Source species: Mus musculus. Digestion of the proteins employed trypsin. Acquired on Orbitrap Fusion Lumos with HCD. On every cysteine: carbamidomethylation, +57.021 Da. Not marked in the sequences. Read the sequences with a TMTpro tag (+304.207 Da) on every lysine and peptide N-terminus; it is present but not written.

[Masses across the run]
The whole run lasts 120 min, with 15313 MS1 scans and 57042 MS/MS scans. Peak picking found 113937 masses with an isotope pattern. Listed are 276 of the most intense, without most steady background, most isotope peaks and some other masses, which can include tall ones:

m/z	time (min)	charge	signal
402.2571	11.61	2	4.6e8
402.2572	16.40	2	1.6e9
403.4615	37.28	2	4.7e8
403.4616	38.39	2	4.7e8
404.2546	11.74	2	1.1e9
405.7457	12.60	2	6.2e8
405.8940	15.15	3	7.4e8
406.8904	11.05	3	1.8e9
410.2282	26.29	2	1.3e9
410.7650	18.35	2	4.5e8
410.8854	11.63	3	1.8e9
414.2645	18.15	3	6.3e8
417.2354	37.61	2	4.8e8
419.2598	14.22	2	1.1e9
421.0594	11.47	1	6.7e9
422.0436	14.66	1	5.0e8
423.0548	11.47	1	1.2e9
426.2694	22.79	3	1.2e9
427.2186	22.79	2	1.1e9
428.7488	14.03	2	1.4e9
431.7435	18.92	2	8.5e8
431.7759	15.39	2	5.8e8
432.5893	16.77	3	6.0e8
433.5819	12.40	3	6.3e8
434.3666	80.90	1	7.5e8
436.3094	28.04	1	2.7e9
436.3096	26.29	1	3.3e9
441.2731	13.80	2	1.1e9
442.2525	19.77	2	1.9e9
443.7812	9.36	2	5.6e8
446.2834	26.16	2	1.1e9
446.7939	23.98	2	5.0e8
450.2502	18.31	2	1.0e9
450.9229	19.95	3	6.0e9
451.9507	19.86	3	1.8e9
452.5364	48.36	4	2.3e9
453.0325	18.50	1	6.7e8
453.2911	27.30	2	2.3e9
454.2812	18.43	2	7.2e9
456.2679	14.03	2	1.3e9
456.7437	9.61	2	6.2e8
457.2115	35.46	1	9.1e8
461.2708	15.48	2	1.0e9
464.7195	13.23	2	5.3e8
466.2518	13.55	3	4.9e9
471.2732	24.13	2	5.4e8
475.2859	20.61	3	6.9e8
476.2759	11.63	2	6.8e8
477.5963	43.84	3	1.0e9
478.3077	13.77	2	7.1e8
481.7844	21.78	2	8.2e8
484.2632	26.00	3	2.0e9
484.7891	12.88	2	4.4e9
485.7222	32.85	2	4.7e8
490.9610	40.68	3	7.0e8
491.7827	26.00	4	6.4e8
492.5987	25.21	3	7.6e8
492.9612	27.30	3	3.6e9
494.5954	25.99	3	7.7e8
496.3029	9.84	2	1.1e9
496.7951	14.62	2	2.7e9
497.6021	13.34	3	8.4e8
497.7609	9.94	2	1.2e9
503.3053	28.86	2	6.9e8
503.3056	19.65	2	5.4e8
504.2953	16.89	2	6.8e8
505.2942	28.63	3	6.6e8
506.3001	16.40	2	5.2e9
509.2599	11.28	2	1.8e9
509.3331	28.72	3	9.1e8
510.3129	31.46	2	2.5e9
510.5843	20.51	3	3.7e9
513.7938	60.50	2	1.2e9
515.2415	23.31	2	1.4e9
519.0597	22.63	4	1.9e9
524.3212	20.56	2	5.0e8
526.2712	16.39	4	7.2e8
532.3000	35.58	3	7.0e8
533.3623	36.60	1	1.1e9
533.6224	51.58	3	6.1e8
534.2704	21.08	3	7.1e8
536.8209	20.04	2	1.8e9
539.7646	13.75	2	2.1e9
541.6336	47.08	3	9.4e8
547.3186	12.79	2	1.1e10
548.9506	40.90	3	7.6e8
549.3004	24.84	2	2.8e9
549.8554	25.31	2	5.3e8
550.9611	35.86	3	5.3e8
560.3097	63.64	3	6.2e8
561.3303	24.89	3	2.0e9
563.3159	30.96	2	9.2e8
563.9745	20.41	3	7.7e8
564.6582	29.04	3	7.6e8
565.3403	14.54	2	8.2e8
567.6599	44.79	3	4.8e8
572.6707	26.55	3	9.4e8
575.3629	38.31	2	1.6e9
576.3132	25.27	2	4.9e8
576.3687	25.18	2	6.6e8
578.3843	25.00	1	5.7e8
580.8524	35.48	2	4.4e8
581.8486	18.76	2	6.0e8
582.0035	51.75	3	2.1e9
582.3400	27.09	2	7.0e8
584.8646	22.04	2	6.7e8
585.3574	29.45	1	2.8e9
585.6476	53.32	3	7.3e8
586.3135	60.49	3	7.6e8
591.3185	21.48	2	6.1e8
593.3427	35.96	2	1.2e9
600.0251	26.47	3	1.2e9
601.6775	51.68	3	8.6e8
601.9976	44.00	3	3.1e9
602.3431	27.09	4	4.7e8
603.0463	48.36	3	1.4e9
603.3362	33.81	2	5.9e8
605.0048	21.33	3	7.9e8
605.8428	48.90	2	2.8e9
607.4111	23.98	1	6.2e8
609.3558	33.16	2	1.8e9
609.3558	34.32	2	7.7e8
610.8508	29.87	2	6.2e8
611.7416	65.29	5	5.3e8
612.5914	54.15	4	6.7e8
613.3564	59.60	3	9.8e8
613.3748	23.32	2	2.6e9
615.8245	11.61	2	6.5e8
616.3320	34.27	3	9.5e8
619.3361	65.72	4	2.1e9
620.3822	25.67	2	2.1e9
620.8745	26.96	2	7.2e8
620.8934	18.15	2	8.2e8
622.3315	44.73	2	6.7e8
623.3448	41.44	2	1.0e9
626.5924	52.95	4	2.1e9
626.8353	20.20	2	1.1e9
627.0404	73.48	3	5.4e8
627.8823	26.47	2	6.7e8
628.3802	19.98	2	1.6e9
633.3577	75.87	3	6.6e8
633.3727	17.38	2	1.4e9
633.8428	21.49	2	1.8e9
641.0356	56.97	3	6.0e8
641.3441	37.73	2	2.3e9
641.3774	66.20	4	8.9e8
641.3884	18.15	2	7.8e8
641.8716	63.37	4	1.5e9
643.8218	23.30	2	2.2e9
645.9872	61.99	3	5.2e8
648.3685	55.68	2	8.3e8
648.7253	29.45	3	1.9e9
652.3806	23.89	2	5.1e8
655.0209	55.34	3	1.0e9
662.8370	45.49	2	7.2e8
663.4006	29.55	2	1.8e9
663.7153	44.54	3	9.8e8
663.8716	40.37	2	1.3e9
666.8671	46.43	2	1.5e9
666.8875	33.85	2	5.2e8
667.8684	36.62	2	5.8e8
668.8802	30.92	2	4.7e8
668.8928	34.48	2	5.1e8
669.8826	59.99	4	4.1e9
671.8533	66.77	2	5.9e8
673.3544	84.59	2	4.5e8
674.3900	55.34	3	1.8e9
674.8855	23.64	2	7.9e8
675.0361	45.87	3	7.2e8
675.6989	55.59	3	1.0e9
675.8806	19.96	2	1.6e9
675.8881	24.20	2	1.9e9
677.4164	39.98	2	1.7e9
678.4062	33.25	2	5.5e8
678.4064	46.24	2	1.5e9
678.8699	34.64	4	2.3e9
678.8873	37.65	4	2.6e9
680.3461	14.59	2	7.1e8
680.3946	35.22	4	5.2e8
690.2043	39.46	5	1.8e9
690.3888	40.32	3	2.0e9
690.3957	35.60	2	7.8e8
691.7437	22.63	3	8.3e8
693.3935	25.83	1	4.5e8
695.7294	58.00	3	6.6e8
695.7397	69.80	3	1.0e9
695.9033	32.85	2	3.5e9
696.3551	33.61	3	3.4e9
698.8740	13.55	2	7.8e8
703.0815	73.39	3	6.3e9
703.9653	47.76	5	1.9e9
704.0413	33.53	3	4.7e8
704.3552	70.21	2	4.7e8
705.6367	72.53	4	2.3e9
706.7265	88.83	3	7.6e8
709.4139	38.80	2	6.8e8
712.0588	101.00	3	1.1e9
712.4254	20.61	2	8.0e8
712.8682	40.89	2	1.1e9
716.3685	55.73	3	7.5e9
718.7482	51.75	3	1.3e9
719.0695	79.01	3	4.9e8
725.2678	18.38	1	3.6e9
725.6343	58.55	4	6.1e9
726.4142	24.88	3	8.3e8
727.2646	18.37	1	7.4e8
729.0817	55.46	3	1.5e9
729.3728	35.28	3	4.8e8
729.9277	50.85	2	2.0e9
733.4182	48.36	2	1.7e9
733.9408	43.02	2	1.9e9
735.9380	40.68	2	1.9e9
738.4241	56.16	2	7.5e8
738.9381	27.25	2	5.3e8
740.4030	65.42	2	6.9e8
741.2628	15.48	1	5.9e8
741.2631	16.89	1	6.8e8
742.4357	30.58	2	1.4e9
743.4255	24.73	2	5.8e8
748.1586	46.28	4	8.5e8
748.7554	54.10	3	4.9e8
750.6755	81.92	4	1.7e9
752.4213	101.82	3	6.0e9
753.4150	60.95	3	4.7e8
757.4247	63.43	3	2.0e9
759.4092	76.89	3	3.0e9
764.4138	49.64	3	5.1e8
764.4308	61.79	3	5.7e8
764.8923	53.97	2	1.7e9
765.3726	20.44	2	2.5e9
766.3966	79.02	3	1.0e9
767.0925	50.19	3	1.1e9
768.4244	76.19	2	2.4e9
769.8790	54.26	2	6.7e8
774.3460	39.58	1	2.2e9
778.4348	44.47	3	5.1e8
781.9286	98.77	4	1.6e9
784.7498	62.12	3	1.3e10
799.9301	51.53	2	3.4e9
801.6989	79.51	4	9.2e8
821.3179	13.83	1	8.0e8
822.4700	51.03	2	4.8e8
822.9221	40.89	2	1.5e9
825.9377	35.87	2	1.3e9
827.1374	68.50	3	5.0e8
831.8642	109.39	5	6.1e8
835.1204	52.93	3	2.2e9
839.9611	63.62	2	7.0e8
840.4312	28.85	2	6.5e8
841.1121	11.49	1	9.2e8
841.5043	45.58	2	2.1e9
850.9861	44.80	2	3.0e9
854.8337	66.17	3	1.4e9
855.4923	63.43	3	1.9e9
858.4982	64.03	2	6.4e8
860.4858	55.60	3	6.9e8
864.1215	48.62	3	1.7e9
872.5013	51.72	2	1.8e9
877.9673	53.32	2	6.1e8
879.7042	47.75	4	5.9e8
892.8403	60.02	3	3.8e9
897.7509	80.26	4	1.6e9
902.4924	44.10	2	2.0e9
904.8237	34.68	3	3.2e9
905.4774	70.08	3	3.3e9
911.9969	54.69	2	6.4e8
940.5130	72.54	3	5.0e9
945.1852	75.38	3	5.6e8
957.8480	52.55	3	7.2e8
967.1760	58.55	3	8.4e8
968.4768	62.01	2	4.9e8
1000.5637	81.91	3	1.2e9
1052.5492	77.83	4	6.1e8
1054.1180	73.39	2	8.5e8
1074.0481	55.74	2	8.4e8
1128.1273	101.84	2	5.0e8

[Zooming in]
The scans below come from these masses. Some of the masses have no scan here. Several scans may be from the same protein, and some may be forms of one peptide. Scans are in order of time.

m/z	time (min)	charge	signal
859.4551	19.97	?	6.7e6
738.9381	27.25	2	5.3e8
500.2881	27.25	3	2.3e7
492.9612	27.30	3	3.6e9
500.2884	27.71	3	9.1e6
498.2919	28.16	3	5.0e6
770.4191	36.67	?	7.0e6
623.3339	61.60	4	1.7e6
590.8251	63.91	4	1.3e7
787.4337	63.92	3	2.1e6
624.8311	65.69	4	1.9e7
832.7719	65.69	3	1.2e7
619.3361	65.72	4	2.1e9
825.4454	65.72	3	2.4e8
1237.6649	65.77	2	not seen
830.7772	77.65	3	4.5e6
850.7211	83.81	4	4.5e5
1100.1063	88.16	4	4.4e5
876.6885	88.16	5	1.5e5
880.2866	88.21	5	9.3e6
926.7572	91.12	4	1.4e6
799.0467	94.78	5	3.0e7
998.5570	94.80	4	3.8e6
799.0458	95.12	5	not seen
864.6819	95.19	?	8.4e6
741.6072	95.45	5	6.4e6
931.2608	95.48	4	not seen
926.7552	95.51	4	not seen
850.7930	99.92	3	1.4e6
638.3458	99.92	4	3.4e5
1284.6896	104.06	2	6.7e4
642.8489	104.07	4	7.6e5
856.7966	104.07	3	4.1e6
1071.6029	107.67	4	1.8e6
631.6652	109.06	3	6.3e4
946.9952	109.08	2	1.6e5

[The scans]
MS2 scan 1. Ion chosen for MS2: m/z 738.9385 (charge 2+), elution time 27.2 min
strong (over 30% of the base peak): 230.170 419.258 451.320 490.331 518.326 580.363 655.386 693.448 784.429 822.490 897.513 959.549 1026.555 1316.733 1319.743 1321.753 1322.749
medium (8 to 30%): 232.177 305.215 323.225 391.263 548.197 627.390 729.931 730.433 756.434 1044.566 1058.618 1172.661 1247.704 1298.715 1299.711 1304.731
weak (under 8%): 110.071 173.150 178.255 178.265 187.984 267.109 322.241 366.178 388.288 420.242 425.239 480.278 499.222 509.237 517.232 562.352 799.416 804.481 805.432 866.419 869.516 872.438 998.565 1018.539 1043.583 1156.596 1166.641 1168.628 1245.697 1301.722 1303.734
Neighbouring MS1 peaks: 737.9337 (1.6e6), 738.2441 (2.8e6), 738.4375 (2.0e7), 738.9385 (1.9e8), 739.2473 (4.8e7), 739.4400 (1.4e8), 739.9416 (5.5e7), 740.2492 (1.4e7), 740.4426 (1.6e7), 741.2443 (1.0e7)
What each peak is: b4 (784.429), b1 (419.258), b2 (518.326), y5 (959.549), b3 (655.386), y3 (693.448), y1 (451.320), b6 (1026.555), y4 (822.490), b5 (897.513), y2 (580.363), a2 (490.331), a3 (627.390), cleaved tag (305.215), a4 (756.434), y6 (1058.618), parent-H2O++ iso1 (730.433), a1 (391.263), parent-H2O++ (729.931), a5 (869.516), y2-H2O (562.352), y4-H2O (804.481), a6 (998.565), int HE (267.109), immonium H (110.071), int HELE (509.237), y5++ (480.278), int VHE (366.178)
Rank 1: NVHELEK - firm, 99%
From: Myosin-6 (Myh6, Q02566) (or a close relative)

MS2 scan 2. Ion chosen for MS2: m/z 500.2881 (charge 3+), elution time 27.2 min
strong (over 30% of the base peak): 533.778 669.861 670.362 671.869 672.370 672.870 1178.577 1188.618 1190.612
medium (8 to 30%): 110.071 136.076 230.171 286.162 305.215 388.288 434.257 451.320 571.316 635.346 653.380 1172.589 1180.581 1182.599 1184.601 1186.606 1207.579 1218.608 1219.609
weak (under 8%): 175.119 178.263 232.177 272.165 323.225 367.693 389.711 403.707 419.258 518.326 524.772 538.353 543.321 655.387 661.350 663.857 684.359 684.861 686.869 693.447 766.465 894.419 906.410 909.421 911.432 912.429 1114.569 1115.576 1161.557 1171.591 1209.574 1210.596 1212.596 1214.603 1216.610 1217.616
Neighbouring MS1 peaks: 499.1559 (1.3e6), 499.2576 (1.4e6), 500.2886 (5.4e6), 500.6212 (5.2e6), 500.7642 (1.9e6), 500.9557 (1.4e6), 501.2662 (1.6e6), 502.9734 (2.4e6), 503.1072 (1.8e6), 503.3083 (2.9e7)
What each peak is: y1 (451.320), cleaved tag (305.215), immonium H (110.071), b1 (419.258), b4++ (403.707), y3 (693.447), b2 (518.326), b6++ (524.772), b3 (655.387)
Rank 1: NVHELEK with a sodium ion in place of a proton (+21.982 Da); the site is not settled - tentative, 40%
From: Myosin-6 (Myh6, Q02566) (or a close relative), if the peptide is right

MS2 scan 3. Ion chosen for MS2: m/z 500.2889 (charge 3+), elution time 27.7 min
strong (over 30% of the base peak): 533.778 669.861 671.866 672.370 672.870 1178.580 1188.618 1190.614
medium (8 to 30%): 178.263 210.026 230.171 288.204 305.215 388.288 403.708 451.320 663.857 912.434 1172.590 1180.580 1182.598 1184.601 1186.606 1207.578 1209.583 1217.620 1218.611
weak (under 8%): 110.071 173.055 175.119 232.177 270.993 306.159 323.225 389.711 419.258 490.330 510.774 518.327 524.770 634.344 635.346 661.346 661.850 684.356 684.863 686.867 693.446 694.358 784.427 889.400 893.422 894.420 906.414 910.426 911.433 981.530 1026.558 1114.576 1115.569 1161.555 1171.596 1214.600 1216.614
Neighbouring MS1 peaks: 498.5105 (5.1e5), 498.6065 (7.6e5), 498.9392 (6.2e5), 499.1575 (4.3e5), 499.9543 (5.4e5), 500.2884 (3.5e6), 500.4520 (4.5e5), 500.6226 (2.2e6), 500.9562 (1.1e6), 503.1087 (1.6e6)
What each peak is: none
Rank 1: no peptide assigned

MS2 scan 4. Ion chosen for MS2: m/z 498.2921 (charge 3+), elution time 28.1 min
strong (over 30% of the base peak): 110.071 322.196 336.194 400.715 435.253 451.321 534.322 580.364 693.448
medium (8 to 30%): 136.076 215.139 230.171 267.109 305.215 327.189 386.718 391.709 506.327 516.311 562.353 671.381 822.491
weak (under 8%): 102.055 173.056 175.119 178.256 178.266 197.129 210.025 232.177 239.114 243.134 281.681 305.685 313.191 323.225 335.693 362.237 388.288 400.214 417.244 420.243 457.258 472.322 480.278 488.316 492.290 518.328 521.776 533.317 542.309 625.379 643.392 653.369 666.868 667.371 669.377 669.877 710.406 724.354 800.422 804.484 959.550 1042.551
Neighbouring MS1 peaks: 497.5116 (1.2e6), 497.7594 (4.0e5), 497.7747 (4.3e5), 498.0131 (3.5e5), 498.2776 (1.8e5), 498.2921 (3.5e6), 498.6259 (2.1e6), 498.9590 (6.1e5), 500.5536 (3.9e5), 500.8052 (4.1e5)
What each peak is: none
Rank 1: no peptide assigned

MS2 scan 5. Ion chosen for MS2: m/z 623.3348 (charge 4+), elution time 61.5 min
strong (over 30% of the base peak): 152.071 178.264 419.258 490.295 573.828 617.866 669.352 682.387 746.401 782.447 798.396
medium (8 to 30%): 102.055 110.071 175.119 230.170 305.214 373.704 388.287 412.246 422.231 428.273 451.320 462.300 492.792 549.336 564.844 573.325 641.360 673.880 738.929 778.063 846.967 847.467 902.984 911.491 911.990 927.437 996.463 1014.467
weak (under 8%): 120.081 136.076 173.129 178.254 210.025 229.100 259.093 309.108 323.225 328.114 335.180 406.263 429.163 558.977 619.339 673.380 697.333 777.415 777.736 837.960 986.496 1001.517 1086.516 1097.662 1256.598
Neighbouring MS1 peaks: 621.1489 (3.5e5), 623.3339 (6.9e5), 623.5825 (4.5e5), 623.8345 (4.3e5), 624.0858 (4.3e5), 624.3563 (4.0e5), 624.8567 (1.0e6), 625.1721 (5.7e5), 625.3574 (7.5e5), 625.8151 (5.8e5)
What each peak is: none
Rank 1: unknown

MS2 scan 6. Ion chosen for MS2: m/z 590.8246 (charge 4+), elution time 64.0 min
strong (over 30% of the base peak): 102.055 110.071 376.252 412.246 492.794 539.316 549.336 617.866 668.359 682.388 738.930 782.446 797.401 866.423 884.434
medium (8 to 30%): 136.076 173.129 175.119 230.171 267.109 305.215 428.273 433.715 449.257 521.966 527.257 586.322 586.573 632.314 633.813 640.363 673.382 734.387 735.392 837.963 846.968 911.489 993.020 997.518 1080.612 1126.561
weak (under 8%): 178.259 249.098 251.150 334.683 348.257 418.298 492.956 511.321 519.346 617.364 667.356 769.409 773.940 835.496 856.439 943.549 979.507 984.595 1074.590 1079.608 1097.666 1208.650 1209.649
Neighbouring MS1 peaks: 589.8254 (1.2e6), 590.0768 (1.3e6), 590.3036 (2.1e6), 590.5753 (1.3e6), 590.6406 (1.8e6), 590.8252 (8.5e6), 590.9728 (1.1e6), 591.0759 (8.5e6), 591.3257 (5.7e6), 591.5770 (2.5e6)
What each peak is: y7++ (617.866), y8++ (682.388), b3 (668.359), b2 (539.316), y6++ (549.336), b5 (884.434), b1 (376.252), b4 (797.401), y10++ (782.446), y7+++ (412.246), immonium E (102.055), b5-H2O (866.423), y5++ (492.794), y9++ (738.930), immonium H (110.071), b7 (1126.561), immonium Y (136.076), y11++ (846.968), y1 (175.119), y4++ (428.273), y13++ (993.020), y8-H2O++ (673.382), y10+++ (521.966), b8++ (632.314), b6 (997.518), y12++ (911.489), parent-NH3++++ (586.573), cleaved tag (305.215), int EH (267.109), parent-H2O++++ (586.322), a3 (640.363), y11-H2O++ (837.963), b6-H2O (979.507), y6 (1097.666), int EH-H2O (249.098), a1 (348.257), a2 (511.321), int HL (251.150), a5 (856.439), a4 (769.409), y10-NH3++ (773.940), y9+++ (492.956)
Rank 1: AYEESLEHLETFKR - firm, 99%
From: Myosin-6 (Myh6, Q02566) (or a close relative)

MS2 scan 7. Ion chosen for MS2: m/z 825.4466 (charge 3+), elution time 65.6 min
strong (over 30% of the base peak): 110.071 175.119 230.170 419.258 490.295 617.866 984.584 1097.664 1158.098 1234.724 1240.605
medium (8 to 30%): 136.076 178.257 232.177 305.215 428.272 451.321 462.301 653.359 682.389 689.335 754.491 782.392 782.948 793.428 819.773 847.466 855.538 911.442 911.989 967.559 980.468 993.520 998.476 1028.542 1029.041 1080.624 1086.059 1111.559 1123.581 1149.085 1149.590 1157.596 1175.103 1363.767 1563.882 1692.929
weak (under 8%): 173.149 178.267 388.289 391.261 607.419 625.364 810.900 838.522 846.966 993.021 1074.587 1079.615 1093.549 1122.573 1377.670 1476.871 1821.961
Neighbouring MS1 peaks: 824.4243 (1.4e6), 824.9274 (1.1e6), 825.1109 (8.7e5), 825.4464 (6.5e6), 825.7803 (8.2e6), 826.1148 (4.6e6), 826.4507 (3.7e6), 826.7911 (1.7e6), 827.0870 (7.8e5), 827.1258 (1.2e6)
Relative to scan 6, the neutral mass is about 114.05 Da heavier. The peaks in common include scan 6's y1, y4++, y6, y7++, y8++, y11++ and y13++. Shifted by that mass: scan 6's b1 to 490.295 (b2 here), b2 to 653.359 (b3 here), b4 to 911.442 (b5 here), b5 to 998.476 (b6 here), b6 to 1111.559 (b7 here).
What each peak is: b8 (1240.605), y7 (1234.724), b1 (419.258), y1 (175.119), y7++ (617.866), b2 (490.295), y5 (984.584), y6 (1097.664), immonium H (110.071), b5 (911.442), b3 (653.359), b6 (998.476), y4 (855.538), cleaved tag (305.215), y14++ iso1 (1029.041), y13++ iso1 (993.520), parent-NH3+++ (819.773), y8 (1363.767), y4++ (428.272), y10 (1563.882), b7 (1111.559), b9++ (689.335), y8++ (682.389), y14++ (1028.542), b6-H2O (980.468), y11++ iso1 (847.466), y5-NH3 (967.559), y3 (754.491), a2 (462.301), y11 (1692.929), immonium Y (136.076), y13++ (993.021), b7-H2O (1093.549), a3 (625.364), y2 (607.419), y12 (1821.961), b9 (1377.670), a1 (391.261), y11++ (846.966)
Rank 1: NAYEESLEHLETFKR - firm, 99%
From: Myosin-6 (Myh6, Q02566) (or a close relative)

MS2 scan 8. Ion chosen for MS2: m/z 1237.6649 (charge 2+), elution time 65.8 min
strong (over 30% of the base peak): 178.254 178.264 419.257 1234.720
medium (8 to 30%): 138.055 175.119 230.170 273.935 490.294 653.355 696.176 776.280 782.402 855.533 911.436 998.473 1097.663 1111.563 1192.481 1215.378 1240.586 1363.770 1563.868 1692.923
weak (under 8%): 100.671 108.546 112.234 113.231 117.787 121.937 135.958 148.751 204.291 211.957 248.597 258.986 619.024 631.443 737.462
Same neutral mass as scan 7, at another charge and at about the same time. Recurring here: that scan's b8, y1, y4, y6, y7, y8, y10 and y11.
What each peak is: b1 (419.257), y7 (1234.720), b2 (490.294), y4 (855.533), y6 (1097.663), b4 (782.402), b8 (1240.586), y8 (1363.770), b3 (653.355), y1 (175.119), b5 (911.436), b6 (998.473), y10 (1563.868), y11 (1692.923), b7 (1111.563), y3-NH3 (737.462)
Rank 1: NAYEESLEHLETFKR - firm, 99%
From: Myosin-6 (Myh6, Q02566) (or a close relative)

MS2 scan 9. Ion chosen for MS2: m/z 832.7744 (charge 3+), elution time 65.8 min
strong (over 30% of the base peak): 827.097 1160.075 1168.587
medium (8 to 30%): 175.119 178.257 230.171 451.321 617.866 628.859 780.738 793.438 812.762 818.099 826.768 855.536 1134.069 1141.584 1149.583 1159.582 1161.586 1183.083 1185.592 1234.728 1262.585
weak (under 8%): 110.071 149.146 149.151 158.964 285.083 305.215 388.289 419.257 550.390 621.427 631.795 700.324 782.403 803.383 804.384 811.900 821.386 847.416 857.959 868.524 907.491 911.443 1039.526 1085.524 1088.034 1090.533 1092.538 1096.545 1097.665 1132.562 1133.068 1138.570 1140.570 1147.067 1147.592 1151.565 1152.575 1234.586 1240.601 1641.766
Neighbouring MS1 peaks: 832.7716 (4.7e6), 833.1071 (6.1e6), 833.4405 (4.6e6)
Compared with scan 7, the neutral mass is about 21.98 Da heavier. Shared peaks include that scan's b1, b5, y1, y4, y6, y7 and y7++. Shifted by that mass, divided by the ion's charge: that scan's b8 to 1262.585, b9++ to 700.324, y11++ to 857.959, y14++ to 1039.526.
What each peak is: parent-NH3+++ (827.097), y1 (175.119), b14++ (1161.586), parent-H2O+++ (826.768), b8 (1262.585), y4 (855.536), y10++ (793.438), y7++ (617.866), y7 (1234.728), y11++ (857.959), a8 (1234.586), immonium H (110.071), b5 (911.443), b11++ (821.386), b4 (782.403), b9++ (700.324), y6 (1097.665), y14++ (1039.526), cleaved tag (305.215), b1 (419.257), b11 (1641.766)
Rank 1: NAYEESLEHLETFKR, carrying a sodium ion in place of a proton (+21.982 Da) at an undetermined site - good, 90%
From: Myosin-6 (Myh6, Q02566) (or a close relative)

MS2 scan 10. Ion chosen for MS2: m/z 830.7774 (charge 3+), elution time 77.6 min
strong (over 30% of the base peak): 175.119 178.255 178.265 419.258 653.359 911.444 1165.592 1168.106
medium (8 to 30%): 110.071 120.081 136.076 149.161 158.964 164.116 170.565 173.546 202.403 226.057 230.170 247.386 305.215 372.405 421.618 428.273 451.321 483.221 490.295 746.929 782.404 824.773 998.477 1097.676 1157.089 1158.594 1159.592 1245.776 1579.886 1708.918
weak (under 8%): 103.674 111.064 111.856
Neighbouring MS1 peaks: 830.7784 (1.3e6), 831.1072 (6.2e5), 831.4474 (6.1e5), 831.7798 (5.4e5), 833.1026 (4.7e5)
Compared with scan 7, the neutral mass is about 15.99 Da heavier. Shared peaks include that scan's b1, b2, b3, b5, b6, y1, y4++ and y6. Shifted by that mass: scan 7's y10 to 1579.886, y11 to 1708.918.
What each peak is: b1 (419.258), b3 (653.359), y1 (175.119), b5 (911.444), b4 (782.404), b2 (490.295), y4++ (428.273), y11 (1708.918), b6 (998.477), parent-H2O+++ (824.773), immonium Y (136.076), y6 (1097.676), cleaved tag (305.215), int SLEH(ox) (483.221), y10 (1579.886), y9++ (746.929), immonium F (120.081), immonium H (110.071)
Rank 1: NAYEESLEH(ox)LETFKR - fair, 70%
From: Myosin-6 (Myh6, Q02566) (or a close relative), if the peptide is right

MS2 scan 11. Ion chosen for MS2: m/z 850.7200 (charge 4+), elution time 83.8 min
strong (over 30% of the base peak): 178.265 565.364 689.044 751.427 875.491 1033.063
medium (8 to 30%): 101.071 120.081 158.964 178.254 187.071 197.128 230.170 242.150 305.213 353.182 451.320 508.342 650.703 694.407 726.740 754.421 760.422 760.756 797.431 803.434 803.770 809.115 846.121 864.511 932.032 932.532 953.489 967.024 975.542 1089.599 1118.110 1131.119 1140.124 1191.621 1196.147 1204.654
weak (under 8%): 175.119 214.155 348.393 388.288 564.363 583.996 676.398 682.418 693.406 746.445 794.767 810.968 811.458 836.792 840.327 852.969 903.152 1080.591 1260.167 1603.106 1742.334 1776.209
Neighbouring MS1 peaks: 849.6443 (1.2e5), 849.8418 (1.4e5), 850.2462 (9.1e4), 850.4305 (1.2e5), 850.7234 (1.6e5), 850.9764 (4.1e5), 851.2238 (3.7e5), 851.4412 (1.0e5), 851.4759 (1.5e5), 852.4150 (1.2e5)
What each peak is: y5 (751.427), b12+++ (689.044), y3 (565.364), b12++ (1033.063), b9++ (875.491), b14+++ iso1 (760.756), b16+++ (846.121), y1 (451.320), b13+++ (726.740), b15+++ iso1 (803.770), b15++ (1204.654), y2 (508.342), y4 (694.407), b14+++ (760.422), y6 (864.511), b15+++ (803.434), b13++ (1089.599), b10++ iso1 (932.532), immonium Q (101.071), cleaved tag (305.213), b11++ (975.542), b14-H2O++ (1131.119), b10++ (932.032), b11+++ (650.703), int LQ (242.150), b14++ (1140.124), int GE (187.071), b16-NH3++ (1260.167), b9+++ (583.996), b13-H2O++ (1080.591), b7++ (746.445), b6++ (682.418), y4-H2O (676.398), b8++ (810.968), int LQ-CO (214.155)
Rank 1: RENKNLQEEISDLTEQLGEGGK - firm, 99%
From: Myosin-6 (Myh6, Q02566)

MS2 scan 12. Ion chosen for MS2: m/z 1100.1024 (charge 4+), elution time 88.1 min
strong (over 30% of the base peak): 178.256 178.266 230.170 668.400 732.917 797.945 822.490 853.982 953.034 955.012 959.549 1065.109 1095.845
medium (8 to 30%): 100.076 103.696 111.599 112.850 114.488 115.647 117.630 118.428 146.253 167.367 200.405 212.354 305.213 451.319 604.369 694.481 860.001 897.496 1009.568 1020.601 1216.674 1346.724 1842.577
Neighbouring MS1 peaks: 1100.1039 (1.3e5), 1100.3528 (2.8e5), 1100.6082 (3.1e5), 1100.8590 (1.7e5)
Against scan 1, the neutral mass is about 2920.52 Da heavier. Recurring here: that scan's y1, y4 and y5.
What each peak is: b11++ (955.012), b6++ (668.400), b9++ (853.982), y12++ (953.034), y5 (959.549), y4 (822.490), b7++ (732.917), parent-NH3++++ (1095.845), y1 (451.319), y10++ (860.001), cleaved tag (305.213), b5++ (604.369), b10++ (897.496)
Rank 1: ENKNLQEEISDLTEQLGEGGKNVHELEK - good, 90%
From: Myosin-6 (Myh6, Q02566)

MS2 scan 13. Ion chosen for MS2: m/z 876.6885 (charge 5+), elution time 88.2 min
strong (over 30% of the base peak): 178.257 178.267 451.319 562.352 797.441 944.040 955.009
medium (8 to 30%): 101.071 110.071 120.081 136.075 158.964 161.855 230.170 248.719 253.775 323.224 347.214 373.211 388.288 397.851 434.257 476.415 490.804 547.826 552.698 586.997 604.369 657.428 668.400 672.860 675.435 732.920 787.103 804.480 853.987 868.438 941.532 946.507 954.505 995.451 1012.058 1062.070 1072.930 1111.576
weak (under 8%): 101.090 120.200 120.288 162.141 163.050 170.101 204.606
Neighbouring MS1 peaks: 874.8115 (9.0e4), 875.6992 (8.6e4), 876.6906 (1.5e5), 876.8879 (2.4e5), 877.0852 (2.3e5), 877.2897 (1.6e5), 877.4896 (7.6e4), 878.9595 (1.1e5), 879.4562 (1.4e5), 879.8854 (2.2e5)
Relative to scan 12, this peptide measures about 17.97 Da lighter. Shared peaks include scan 12's b5++, b6++, b7++, b9++, b11++ and y1. Shifted by that mass, divided by the ion's charge: scan 12's y12++ to 944.040.
What each peak is: b8++ (797.441), y12++ (944.040), b11++ (955.009), y2 (562.352), y1 (451.319), b5++ (604.369), b6++ (668.400), b9++ (853.987), y4 (804.480), immonium H (110.071), b4++ (547.826), b11-NH3++ (946.507), b7++ (732.920), b1 (434.257), y5 (941.532), b13++ (1062.070), y3 (675.435), b3++ (490.804), immonium Q (101.071), y3-H2O (657.428)
Rank 1: ENKNLQEEISDLTEQLGEGGKNVHELE(-h2o)K - good, 90%
From: Myosin-6 (Myh6, Q02566)

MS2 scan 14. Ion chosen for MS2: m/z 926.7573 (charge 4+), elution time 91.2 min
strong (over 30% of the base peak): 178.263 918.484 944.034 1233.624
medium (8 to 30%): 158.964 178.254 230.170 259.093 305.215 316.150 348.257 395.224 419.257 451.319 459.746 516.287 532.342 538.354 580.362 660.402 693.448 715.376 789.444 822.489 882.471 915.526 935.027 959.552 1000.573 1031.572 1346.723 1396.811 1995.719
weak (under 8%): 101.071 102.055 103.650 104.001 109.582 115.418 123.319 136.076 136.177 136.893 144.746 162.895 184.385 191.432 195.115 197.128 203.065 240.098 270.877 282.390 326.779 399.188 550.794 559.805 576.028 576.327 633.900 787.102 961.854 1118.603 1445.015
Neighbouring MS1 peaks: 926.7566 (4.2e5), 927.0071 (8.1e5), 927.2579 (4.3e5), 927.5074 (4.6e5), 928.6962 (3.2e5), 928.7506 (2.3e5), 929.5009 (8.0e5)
Compared with scan 12, the neutral mass is about 693.38 Da lighter. Recurring here: scan 12's y1, y4 and y5.
What each peak is: b5 (918.484), y12++ (944.034), b8 (1233.624), y1 (451.319), b3 (660.402), b6 (1031.572), b4 (789.444), y12-H2O++ (935.027), y4 (822.489), b2 (532.342), y13++ (1000.573), b1 (419.257), b9 (1346.723), y3 (693.448), int EE (259.093), y2 (580.362), int ISD (316.150), y11++ (915.526), y5 (959.552), cleaved tag (305.215), b7 (1118.603), int SD (203.065), immonium E (102.055), immonium Q (101.071)
Rank 1: NLQEEISDLTEQLGE(-h2o)GGKNVHELEK - fair, 80%
From: Myosin-6 (Myh6, Q02566), if the peptide is right

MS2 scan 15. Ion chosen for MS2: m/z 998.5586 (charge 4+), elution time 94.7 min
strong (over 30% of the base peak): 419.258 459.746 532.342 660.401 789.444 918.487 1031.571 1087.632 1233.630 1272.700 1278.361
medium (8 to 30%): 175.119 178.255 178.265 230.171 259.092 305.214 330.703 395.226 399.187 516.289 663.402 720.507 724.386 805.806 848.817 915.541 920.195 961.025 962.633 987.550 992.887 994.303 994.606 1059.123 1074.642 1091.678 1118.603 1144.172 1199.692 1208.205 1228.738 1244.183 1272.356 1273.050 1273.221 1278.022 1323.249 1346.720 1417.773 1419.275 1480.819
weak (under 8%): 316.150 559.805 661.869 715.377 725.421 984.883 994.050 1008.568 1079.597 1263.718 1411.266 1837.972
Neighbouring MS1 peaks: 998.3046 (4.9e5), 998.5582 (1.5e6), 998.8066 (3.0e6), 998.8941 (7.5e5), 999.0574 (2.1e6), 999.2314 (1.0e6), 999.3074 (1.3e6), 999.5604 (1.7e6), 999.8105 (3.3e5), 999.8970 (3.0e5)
What each peak is: b5 (918.487), y14++ (1087.632), b3 (660.401), b8 (1233.630), b4 (789.444), b1 (419.258), b2 (532.342), b6 (1031.571), y15++ (1144.172), y12++ (994.606), y16-NH3++ (1199.692), parent-NH3++++ (994.303), y1 (175.119), y16++ (1208.205), y18++ (1323.249), y5 (962.633), y7 (1228.738), int EE (259.092), y21++ (1480.819), y6 (1091.678), b7 (1118.603), b9 (1346.720), cleaved tag (305.214), y19+++ (920.195), y16+++ (805.806), y12+++ (663.402), y17+++ (848.817), y6-NH3 (1074.642), y13++ (1059.123), y3 (720.507), y21+++ (987.550), parent-H2O++++ (994.050), y14+++ (725.421), int ISD (316.150), y17-H2O++ (1263.718)
Rank 1: NLQEEISDLTEQLGEGGKNVHELEKIR - firm, 99%
From: Myosin-6 (Myh6, Q02566)

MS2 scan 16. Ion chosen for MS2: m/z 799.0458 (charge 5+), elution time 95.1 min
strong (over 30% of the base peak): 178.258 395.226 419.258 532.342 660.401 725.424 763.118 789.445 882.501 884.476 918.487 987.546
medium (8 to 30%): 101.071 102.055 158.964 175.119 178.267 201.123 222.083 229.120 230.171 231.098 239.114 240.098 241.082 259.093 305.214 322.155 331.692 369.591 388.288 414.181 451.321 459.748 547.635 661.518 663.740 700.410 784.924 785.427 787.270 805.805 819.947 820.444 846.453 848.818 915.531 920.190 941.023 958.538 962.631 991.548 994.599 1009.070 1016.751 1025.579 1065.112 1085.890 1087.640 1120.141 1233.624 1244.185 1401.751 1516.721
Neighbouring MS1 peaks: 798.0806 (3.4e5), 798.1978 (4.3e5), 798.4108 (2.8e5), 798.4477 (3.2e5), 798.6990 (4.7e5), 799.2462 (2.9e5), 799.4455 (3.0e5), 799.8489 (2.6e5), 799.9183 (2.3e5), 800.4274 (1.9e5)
Same neutral mass as scan 15, at another charge and at about the same time. The peaks in common include that scan's y5, y12++, y14++, y14+++, y16+++, y17+++, y19+++ and y21+++.
What each peak is: b5 (918.487), b3 (660.401), y14+++ (725.424), b2 (532.342), b1 (419.258), y21+++ (987.546), y15+++ (763.118), b4 (789.445), y18+++ (882.501), int EE-H2O (241.082), cleaved tag (305.214), y17+++ (848.818), immonium Q (101.071), int EE (259.093), immonium E (102.055), y12++ (994.599), y14++ (1087.640), y16+++ (805.805), b8 (1233.624), int IS (201.123), y20+++ (958.538), y19+++ (920.190), int TE (231.098), y5 (962.631), int DL (229.120), y1 (175.119)
Rank 1: NLQEEISDLTEQLGEGGKNVHELEKIR - firm, 99%
From: Myosin-6 (Myh6, Q02566)

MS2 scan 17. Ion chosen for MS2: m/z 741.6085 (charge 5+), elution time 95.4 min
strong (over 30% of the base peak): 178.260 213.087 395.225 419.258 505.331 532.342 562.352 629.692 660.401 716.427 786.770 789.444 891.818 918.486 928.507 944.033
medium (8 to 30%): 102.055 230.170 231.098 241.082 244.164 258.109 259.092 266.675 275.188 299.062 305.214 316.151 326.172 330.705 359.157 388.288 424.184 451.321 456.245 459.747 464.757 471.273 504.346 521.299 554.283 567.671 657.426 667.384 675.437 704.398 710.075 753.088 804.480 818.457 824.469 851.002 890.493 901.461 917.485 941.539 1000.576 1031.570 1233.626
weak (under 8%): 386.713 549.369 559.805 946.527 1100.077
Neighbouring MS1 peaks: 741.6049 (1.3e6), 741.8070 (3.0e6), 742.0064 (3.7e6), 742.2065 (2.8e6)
Against scan 13, the neutral mass is about 675.40 Da lighter. Shared peaks include that scan's y1, y2, y3, y4, y5 and y12++.
What each peak is: b5 (918.486), b3 (660.401), b1 (419.258), b2 (532.342), b4 (789.444), int TE-H2O (213.087), y19+++ (891.818), y12++ (944.033), y12+++ (629.692), y2 (562.352), y16+++ (786.770), y5 (941.539), y4 (804.480), y3-H2O (657.426), int EE-H2O (241.082), int EE (259.092), y15+++ (753.088), b8 (1233.626), y5++ (471.273), y13++ (1000.576), y3 (675.437), y10++ (851.002), b6 (1031.570), y13+++ (667.384), cleaved tag (305.214), y17+++ (824.469), y10+++ (567.671), int TE (231.098), immonium E (102.055), y1 (451.321), int TEQ (359.157), a5 (890.493), b5-NH3 (901.461), y14+++ (710.075), a2 (504.346), int ISD (316.151), int QE (258.109)
Rank 1: NLQEEISDLTEQLGEGGKNVHELE(-h2o)K - good, 90%
From: Myosin-6 (Myh6, Q02566)

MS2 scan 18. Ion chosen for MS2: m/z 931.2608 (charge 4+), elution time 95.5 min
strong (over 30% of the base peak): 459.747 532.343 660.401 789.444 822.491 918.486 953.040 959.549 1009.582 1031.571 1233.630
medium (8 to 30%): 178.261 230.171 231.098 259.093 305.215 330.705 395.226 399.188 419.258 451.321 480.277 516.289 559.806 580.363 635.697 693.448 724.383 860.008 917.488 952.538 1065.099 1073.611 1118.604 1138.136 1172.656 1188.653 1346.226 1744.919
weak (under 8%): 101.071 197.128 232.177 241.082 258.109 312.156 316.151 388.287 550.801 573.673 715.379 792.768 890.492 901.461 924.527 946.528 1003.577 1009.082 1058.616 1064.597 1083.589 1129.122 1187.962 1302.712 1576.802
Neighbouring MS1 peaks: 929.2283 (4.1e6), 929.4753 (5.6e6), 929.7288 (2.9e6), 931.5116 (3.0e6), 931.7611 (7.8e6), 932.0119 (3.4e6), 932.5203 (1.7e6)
Compared with scan 17, this peptide measures about 18.01 Da heavier. Recurring here: scan 17's b1, b2, b3, b4, b5, b6, b8 and y1. Shifted by that mass, divided by the ion's charge: scan 17's y2 to 580.363, y3 to 693.448, y4 to 822.491, y5 to 959.549, y5++ to 480.277.
What each peak is: b5 (918.486), y12++ (953.040), b3 (660.401), b8 (1233.630), b6 (1031.571), b4 (789.444), y13++ (1009.582), y4 (822.491), y5 (959.549), b2 (532.343), y3 (693.448), y1 (451.321), b1 (419.258), y10++ (860.008), y2 (580.363), y16++ (1188.653), y14-NH3++ (1065.099), b7 (1118.604), y14++ (1073.611), cleaved tag (305.215), y5++ (480.277), y15++ (1138.136), int EE (259.093), y19++ (1346.226), int TE (231.098), y12+++ (635.697), y7 (1172.656), a5 (890.492), y10+++ (573.673), y6 (1058.616), int ISD (316.151), y11++ (924.527), int QE (258.109), int EE-H2O (241.082), a6 (1003.577), y15-H2O++ (1129.122), b11 (1576.802), y14-H2O++ (1064.597), y16+++ (792.768), y18++ (1302.712), immonium Q (101.071), b5-NH3 (901.461)
Rank 1: NLQEEISDLTEQLGEGGKNVHELEK - firm, 99%
From: Myosin-6 (Myh6, Q02566)

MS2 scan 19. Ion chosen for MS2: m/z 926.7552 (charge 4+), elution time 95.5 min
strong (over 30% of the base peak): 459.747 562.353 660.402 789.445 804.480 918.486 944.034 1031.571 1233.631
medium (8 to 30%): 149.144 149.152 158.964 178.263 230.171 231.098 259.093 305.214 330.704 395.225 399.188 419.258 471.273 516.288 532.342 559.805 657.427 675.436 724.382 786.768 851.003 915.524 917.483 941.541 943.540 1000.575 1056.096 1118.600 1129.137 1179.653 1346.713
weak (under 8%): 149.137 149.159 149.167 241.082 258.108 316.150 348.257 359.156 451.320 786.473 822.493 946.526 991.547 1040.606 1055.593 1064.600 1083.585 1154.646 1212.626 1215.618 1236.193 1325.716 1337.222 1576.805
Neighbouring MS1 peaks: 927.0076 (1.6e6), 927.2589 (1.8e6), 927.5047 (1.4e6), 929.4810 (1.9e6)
Same neutral mass as scan 17, in a different charge state and at about the same time. Shared peaks include scan 17's y3, y4, y5, y5++, y10++, y12++, y13++ and y16+++.
What each peak is: b5 (918.486), y12++ (944.034), b3 (660.402), b8 (1233.631), b4 (789.445), b6 (1031.571), y2 (562.353), y4 (804.480), b2 (532.342), y5 (941.541), y13++ (1000.575), y10++ (851.003), b1 (419.258), y3-H2O (657.427), y3 (675.436), y16++ (1179.653), y14-NH3++ (1056.096), int EE (259.093), b7 (1118.600), y5++ (471.273), cleaved tag (305.214), b9 (1346.713), y11++ (915.524), int TE (231.098), y16+++ (786.768), y14-H2O++ (1055.593), y4-H2O (786.473), y14++ (1064.600), int QE (258.108), int EE-H2O (241.082), y1 (451.320), y9++ (822.493), int ISD (316.150), b8-H2O (1215.618), y7 (1154.646), b11 (1576.805), y17++ (1236.193), y6 (1040.606), y19++ (1337.222), int TEQ (359.156)
Rank 1: NLQEEISDLTEQLGEGGKNVHELE(-h2o)K - good, 90%
From: Myosin-6 (Myh6, Q02566)

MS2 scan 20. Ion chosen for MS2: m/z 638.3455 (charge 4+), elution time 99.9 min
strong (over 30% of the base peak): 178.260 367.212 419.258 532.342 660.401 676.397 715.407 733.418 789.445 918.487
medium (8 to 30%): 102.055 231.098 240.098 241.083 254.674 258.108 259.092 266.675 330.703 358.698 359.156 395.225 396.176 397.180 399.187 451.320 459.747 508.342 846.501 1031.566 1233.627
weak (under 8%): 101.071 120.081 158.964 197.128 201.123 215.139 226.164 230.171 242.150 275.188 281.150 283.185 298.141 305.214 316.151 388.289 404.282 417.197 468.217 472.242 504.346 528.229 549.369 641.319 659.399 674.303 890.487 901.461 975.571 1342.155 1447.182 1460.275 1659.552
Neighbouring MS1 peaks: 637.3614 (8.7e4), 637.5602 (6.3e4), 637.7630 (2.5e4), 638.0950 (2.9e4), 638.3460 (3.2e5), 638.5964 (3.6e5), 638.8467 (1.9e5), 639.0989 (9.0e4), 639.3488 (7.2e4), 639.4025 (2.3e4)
Against scan 19, the neutral mass is about 1153.64 Da lighter. Shared peaks include that scan's b1, b2, b3, b4, b5, b6, b8 and y1. Shifted by that mass, divided by the ion's charge: that scan's y12++ to 367.212 (y5++ here).
What each peak is: y5 (733.418), b5 (918.487), b1 (419.258), y5-H2O (715.407), b2 (532.342), b3 (660.401), y5++ (367.212), y4 (676.397), b4 (789.445), y1 (451.320), int EE-H2O (241.083), y6 (846.501), int EE (259.092), y2 (508.342), y2++ (254.674), b6 (1031.566), b8 (1233.627), int TEQ (359.156), int TE (231.098), int QE-H2O (240.098), immonium E (102.055), int QE (258.108), y5-NH3++ (358.698), immonium Q (101.071), cleaved tag (305.214), a5 (890.487), int LT-H2O (197.128), int IS (201.123), int SDLT (417.197), int LTEQ (472.242), int ISD (316.151), int LQ (242.150), a2 (504.346), b5-NH3 (901.461), y3++ (283.185), y1++ (226.164), int ISD-H2O (298.141), int LT (215.139)
Rank 1: NLQEEISDLTEQLGE(-h2o)GGK - good, 90%
From: Myosin-6 (Myh6, Q02566)

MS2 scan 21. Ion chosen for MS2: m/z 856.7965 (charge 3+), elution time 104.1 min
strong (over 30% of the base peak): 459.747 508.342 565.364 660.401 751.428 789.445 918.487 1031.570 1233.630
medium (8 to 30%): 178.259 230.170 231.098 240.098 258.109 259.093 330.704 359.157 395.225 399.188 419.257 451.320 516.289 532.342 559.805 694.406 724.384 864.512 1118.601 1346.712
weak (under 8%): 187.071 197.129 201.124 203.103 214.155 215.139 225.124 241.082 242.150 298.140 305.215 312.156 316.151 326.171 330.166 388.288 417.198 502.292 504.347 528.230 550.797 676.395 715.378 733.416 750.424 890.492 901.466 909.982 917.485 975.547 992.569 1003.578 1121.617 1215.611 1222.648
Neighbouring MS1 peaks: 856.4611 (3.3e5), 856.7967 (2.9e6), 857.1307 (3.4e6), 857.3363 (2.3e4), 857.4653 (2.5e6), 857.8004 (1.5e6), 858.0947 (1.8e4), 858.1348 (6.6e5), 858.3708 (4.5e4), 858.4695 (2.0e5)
Against scan 20, the neutral mass is about 18.01 Da heavier. The peaks in common include scan 20's b2, b3, b4, b5, b6, b8, y1 and y2. Moved by the same mass: that scan's y4 to 694.406, y5 to 751.428, y6 to 864.512.
What each peak is: b5 (918.487), y5 (751.428), y3 (565.364), b6 (1031.570), b8 (1233.630), b3 (660.401), b4 (789.445), y2 (508.342), b2 (532.342), y6 (864.512), y4 (694.406), y1 (451.320), b1 (419.257), b7 (1118.601), b9 (1346.712), int TE (231.098), int TEQ (359.157), int QE-H2O (240.098), int EE (259.093), int QE (258.109), cleaved tag (305.215), y7 (992.569), int EIS-H2O (312.156), int ISD (316.151), int LT-H2O (197.129), y5-H2O (733.416), int IS (201.124), int SDLT (417.198), a6 (1003.578), int TE-CO (203.103), a5 (890.492), int LQ (242.150), int ISD-H2O (298.140), int LT (215.139), int EIS (330.166), y8 (1121.617), int GE (187.071), b5-NH3 (901.466), a2 (504.347), b8-H2O (1215.611), int EE-H2O (241.082), y7-NH3 (975.547), int LQ-CO (214.155), y4-H2O (676.395)
Rank 1: NLQEEISDLTEQLGEGGK - firm, 99%
From: Myosin-6 (Myh6, Q02566)

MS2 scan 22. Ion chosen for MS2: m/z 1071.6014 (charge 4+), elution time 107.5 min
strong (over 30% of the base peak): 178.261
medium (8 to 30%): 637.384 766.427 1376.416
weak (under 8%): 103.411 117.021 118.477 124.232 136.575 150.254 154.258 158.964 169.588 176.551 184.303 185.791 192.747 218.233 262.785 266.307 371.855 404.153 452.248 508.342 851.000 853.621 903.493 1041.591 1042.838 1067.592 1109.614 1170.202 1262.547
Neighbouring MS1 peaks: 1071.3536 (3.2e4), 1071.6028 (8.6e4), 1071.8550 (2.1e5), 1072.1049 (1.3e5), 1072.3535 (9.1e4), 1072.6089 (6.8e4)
What each peak is: y3 (637.384), y4 (766.427), y5 (903.493), y5++ (452.248), y2 (508.342)
Rank 1: KQLEVEKLELQSALEEAEASLEHEEGK - tentative, 60%
From: Myosin-6 (Myh6, Q02566), if the peptide is right

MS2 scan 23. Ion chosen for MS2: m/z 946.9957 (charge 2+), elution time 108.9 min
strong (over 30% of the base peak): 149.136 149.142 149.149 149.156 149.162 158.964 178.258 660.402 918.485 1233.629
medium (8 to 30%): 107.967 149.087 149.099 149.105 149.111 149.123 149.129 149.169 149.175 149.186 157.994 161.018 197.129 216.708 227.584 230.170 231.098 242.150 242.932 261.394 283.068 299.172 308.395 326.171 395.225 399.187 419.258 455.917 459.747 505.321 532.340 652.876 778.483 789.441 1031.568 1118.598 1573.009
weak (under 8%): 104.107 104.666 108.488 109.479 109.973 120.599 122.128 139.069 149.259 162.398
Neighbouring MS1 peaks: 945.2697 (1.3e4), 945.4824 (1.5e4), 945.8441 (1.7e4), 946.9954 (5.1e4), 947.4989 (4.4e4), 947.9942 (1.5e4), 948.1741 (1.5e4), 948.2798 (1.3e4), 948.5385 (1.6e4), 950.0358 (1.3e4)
Relative to scan 21, this peptide measures about 675.39 Da lighter. Shared peaks include that scan's b1, b2, b3, b4, b5, b6, b7 and b8.
What each peak is: b5 (918.485), b8 (1233.629), b3 (660.402), b6 (1031.568), b1 (419.258), b4 (789.441), b2 (532.340), b7 (1118.598), y3-H2O (299.172)
Rank 1: NLQEEISDLTEQLG - firm, 99%
From: Myosin-6 (Myh6, Q02566) (or a close relative)

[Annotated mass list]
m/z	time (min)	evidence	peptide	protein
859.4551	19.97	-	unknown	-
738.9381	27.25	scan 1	NVHELEK	Myh6 (or a close relative)
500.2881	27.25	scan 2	NVHELEK + a sodium ion in place of a proton (+21.982 Da) (site open) (only a guess)	Myh6 (or a close relative), if the peptide is right
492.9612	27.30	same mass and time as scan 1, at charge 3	NVHELEK	Myh6 (or a close relative)
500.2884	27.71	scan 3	unknown	-
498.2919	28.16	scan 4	unknown	-
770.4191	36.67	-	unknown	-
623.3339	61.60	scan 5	unknown	-
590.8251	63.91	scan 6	AYEESLEHLETFKR	Myh6 (or a close relative)
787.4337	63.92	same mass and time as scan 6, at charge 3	AYEESLEHLETFKR	Myh6 (or a close relative)
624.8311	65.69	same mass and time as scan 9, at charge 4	NAYEESLEHLETFKR + a sodium ion in place of a proton (+21.982 Da) (site open)	Myh6 (or a close relative)
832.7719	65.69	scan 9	NAYEESLEHLETFKR with a sodium ion in place of a proton (+21.982 Da); the site is not settled	Myh6 (or a close relative)
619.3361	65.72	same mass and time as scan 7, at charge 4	NAYEESLEHLETFKR	Myh6 (or a close relative)
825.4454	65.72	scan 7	NAYEESLEHLETFKR	Myh6 (or a close relative)
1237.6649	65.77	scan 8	NAYEESLEHLETFKR	Myh6 (or a close relative)
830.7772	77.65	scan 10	NAYEESLEH(ox)LETFKR (uncertain)	Myh6 (or a close relative), if the peptide is right
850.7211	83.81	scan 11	RENKNLQEEISDLTEQLGEGGK	Myh6
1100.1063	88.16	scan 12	ENKNLQEEISDLTEQLGEGGKNVHELEK	Myh6
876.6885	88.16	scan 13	ENKNLQEEISDLTEQLGEGGKNVHELE(-h2o)K	Myh6
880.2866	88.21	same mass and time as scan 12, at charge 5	ENKNLQEEISDLTEQLGEGGKNVHELEK	Myh6
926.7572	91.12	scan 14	NLQEEISDLTEQLGE(-h2o)GGKNVHELEK (uncertain)	Myh6, if the peptide is right
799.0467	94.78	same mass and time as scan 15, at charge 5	NLQEEISDLTEQLGEGGKNVHELEKIR	Myh6
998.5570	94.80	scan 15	NLQEEISDLTEQLGEGGKNVHELEKIR	Myh6
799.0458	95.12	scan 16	NLQEEISDLTEQLGEGGKNVHELEKIR	Myh6
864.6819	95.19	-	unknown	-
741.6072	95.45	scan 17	NLQEEISDLTEQLGEGGKNVHELE(-h2o)K	Myh6
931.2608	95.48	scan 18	NLQEEISDLTEQLGEGGKNVHELEK	Myh6
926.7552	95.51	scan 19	NLQEEISDLTEQLGEGGKNVHELE(-h2o)K	Myh6
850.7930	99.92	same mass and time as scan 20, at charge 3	NLQEEISDLTEQLGE(-h2o)GGK	Myh6
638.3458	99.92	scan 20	NLQEEISDLTEQLGE(-h2o)GGK	Myh6
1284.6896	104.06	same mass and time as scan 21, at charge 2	NLQEEISDLTEQLGEGGK	Myh6
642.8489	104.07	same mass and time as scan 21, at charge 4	NLQEEISDLTEQLGEGGK	Myh6
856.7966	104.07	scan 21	NLQEEISDLTEQLGEGGK	Myh6
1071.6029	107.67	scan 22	KQLEVEKLELQSALEEAEASLEHEEGK (uncertain)	Myh6, if the peptide is right
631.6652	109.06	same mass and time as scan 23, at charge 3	NLQEEISDLTEQLG	Myh6 (or a close relative)
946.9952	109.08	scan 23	NLQEEISDLTEQLG	Myh6 (or a close relative)

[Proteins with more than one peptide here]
- Scans 1, 6, 7, 8, 9, 11, 12, 13, 15, 16, 17, 18, 19, 20, 21 and 23: 9 peptides of Myosin-6 (Myh6, Q02566). These scans cover residues 1488-1532 of its 1938 residues. 4 of the peptides could also come from a close relative. Scans 2, 10, 14 and 22 may belong here too.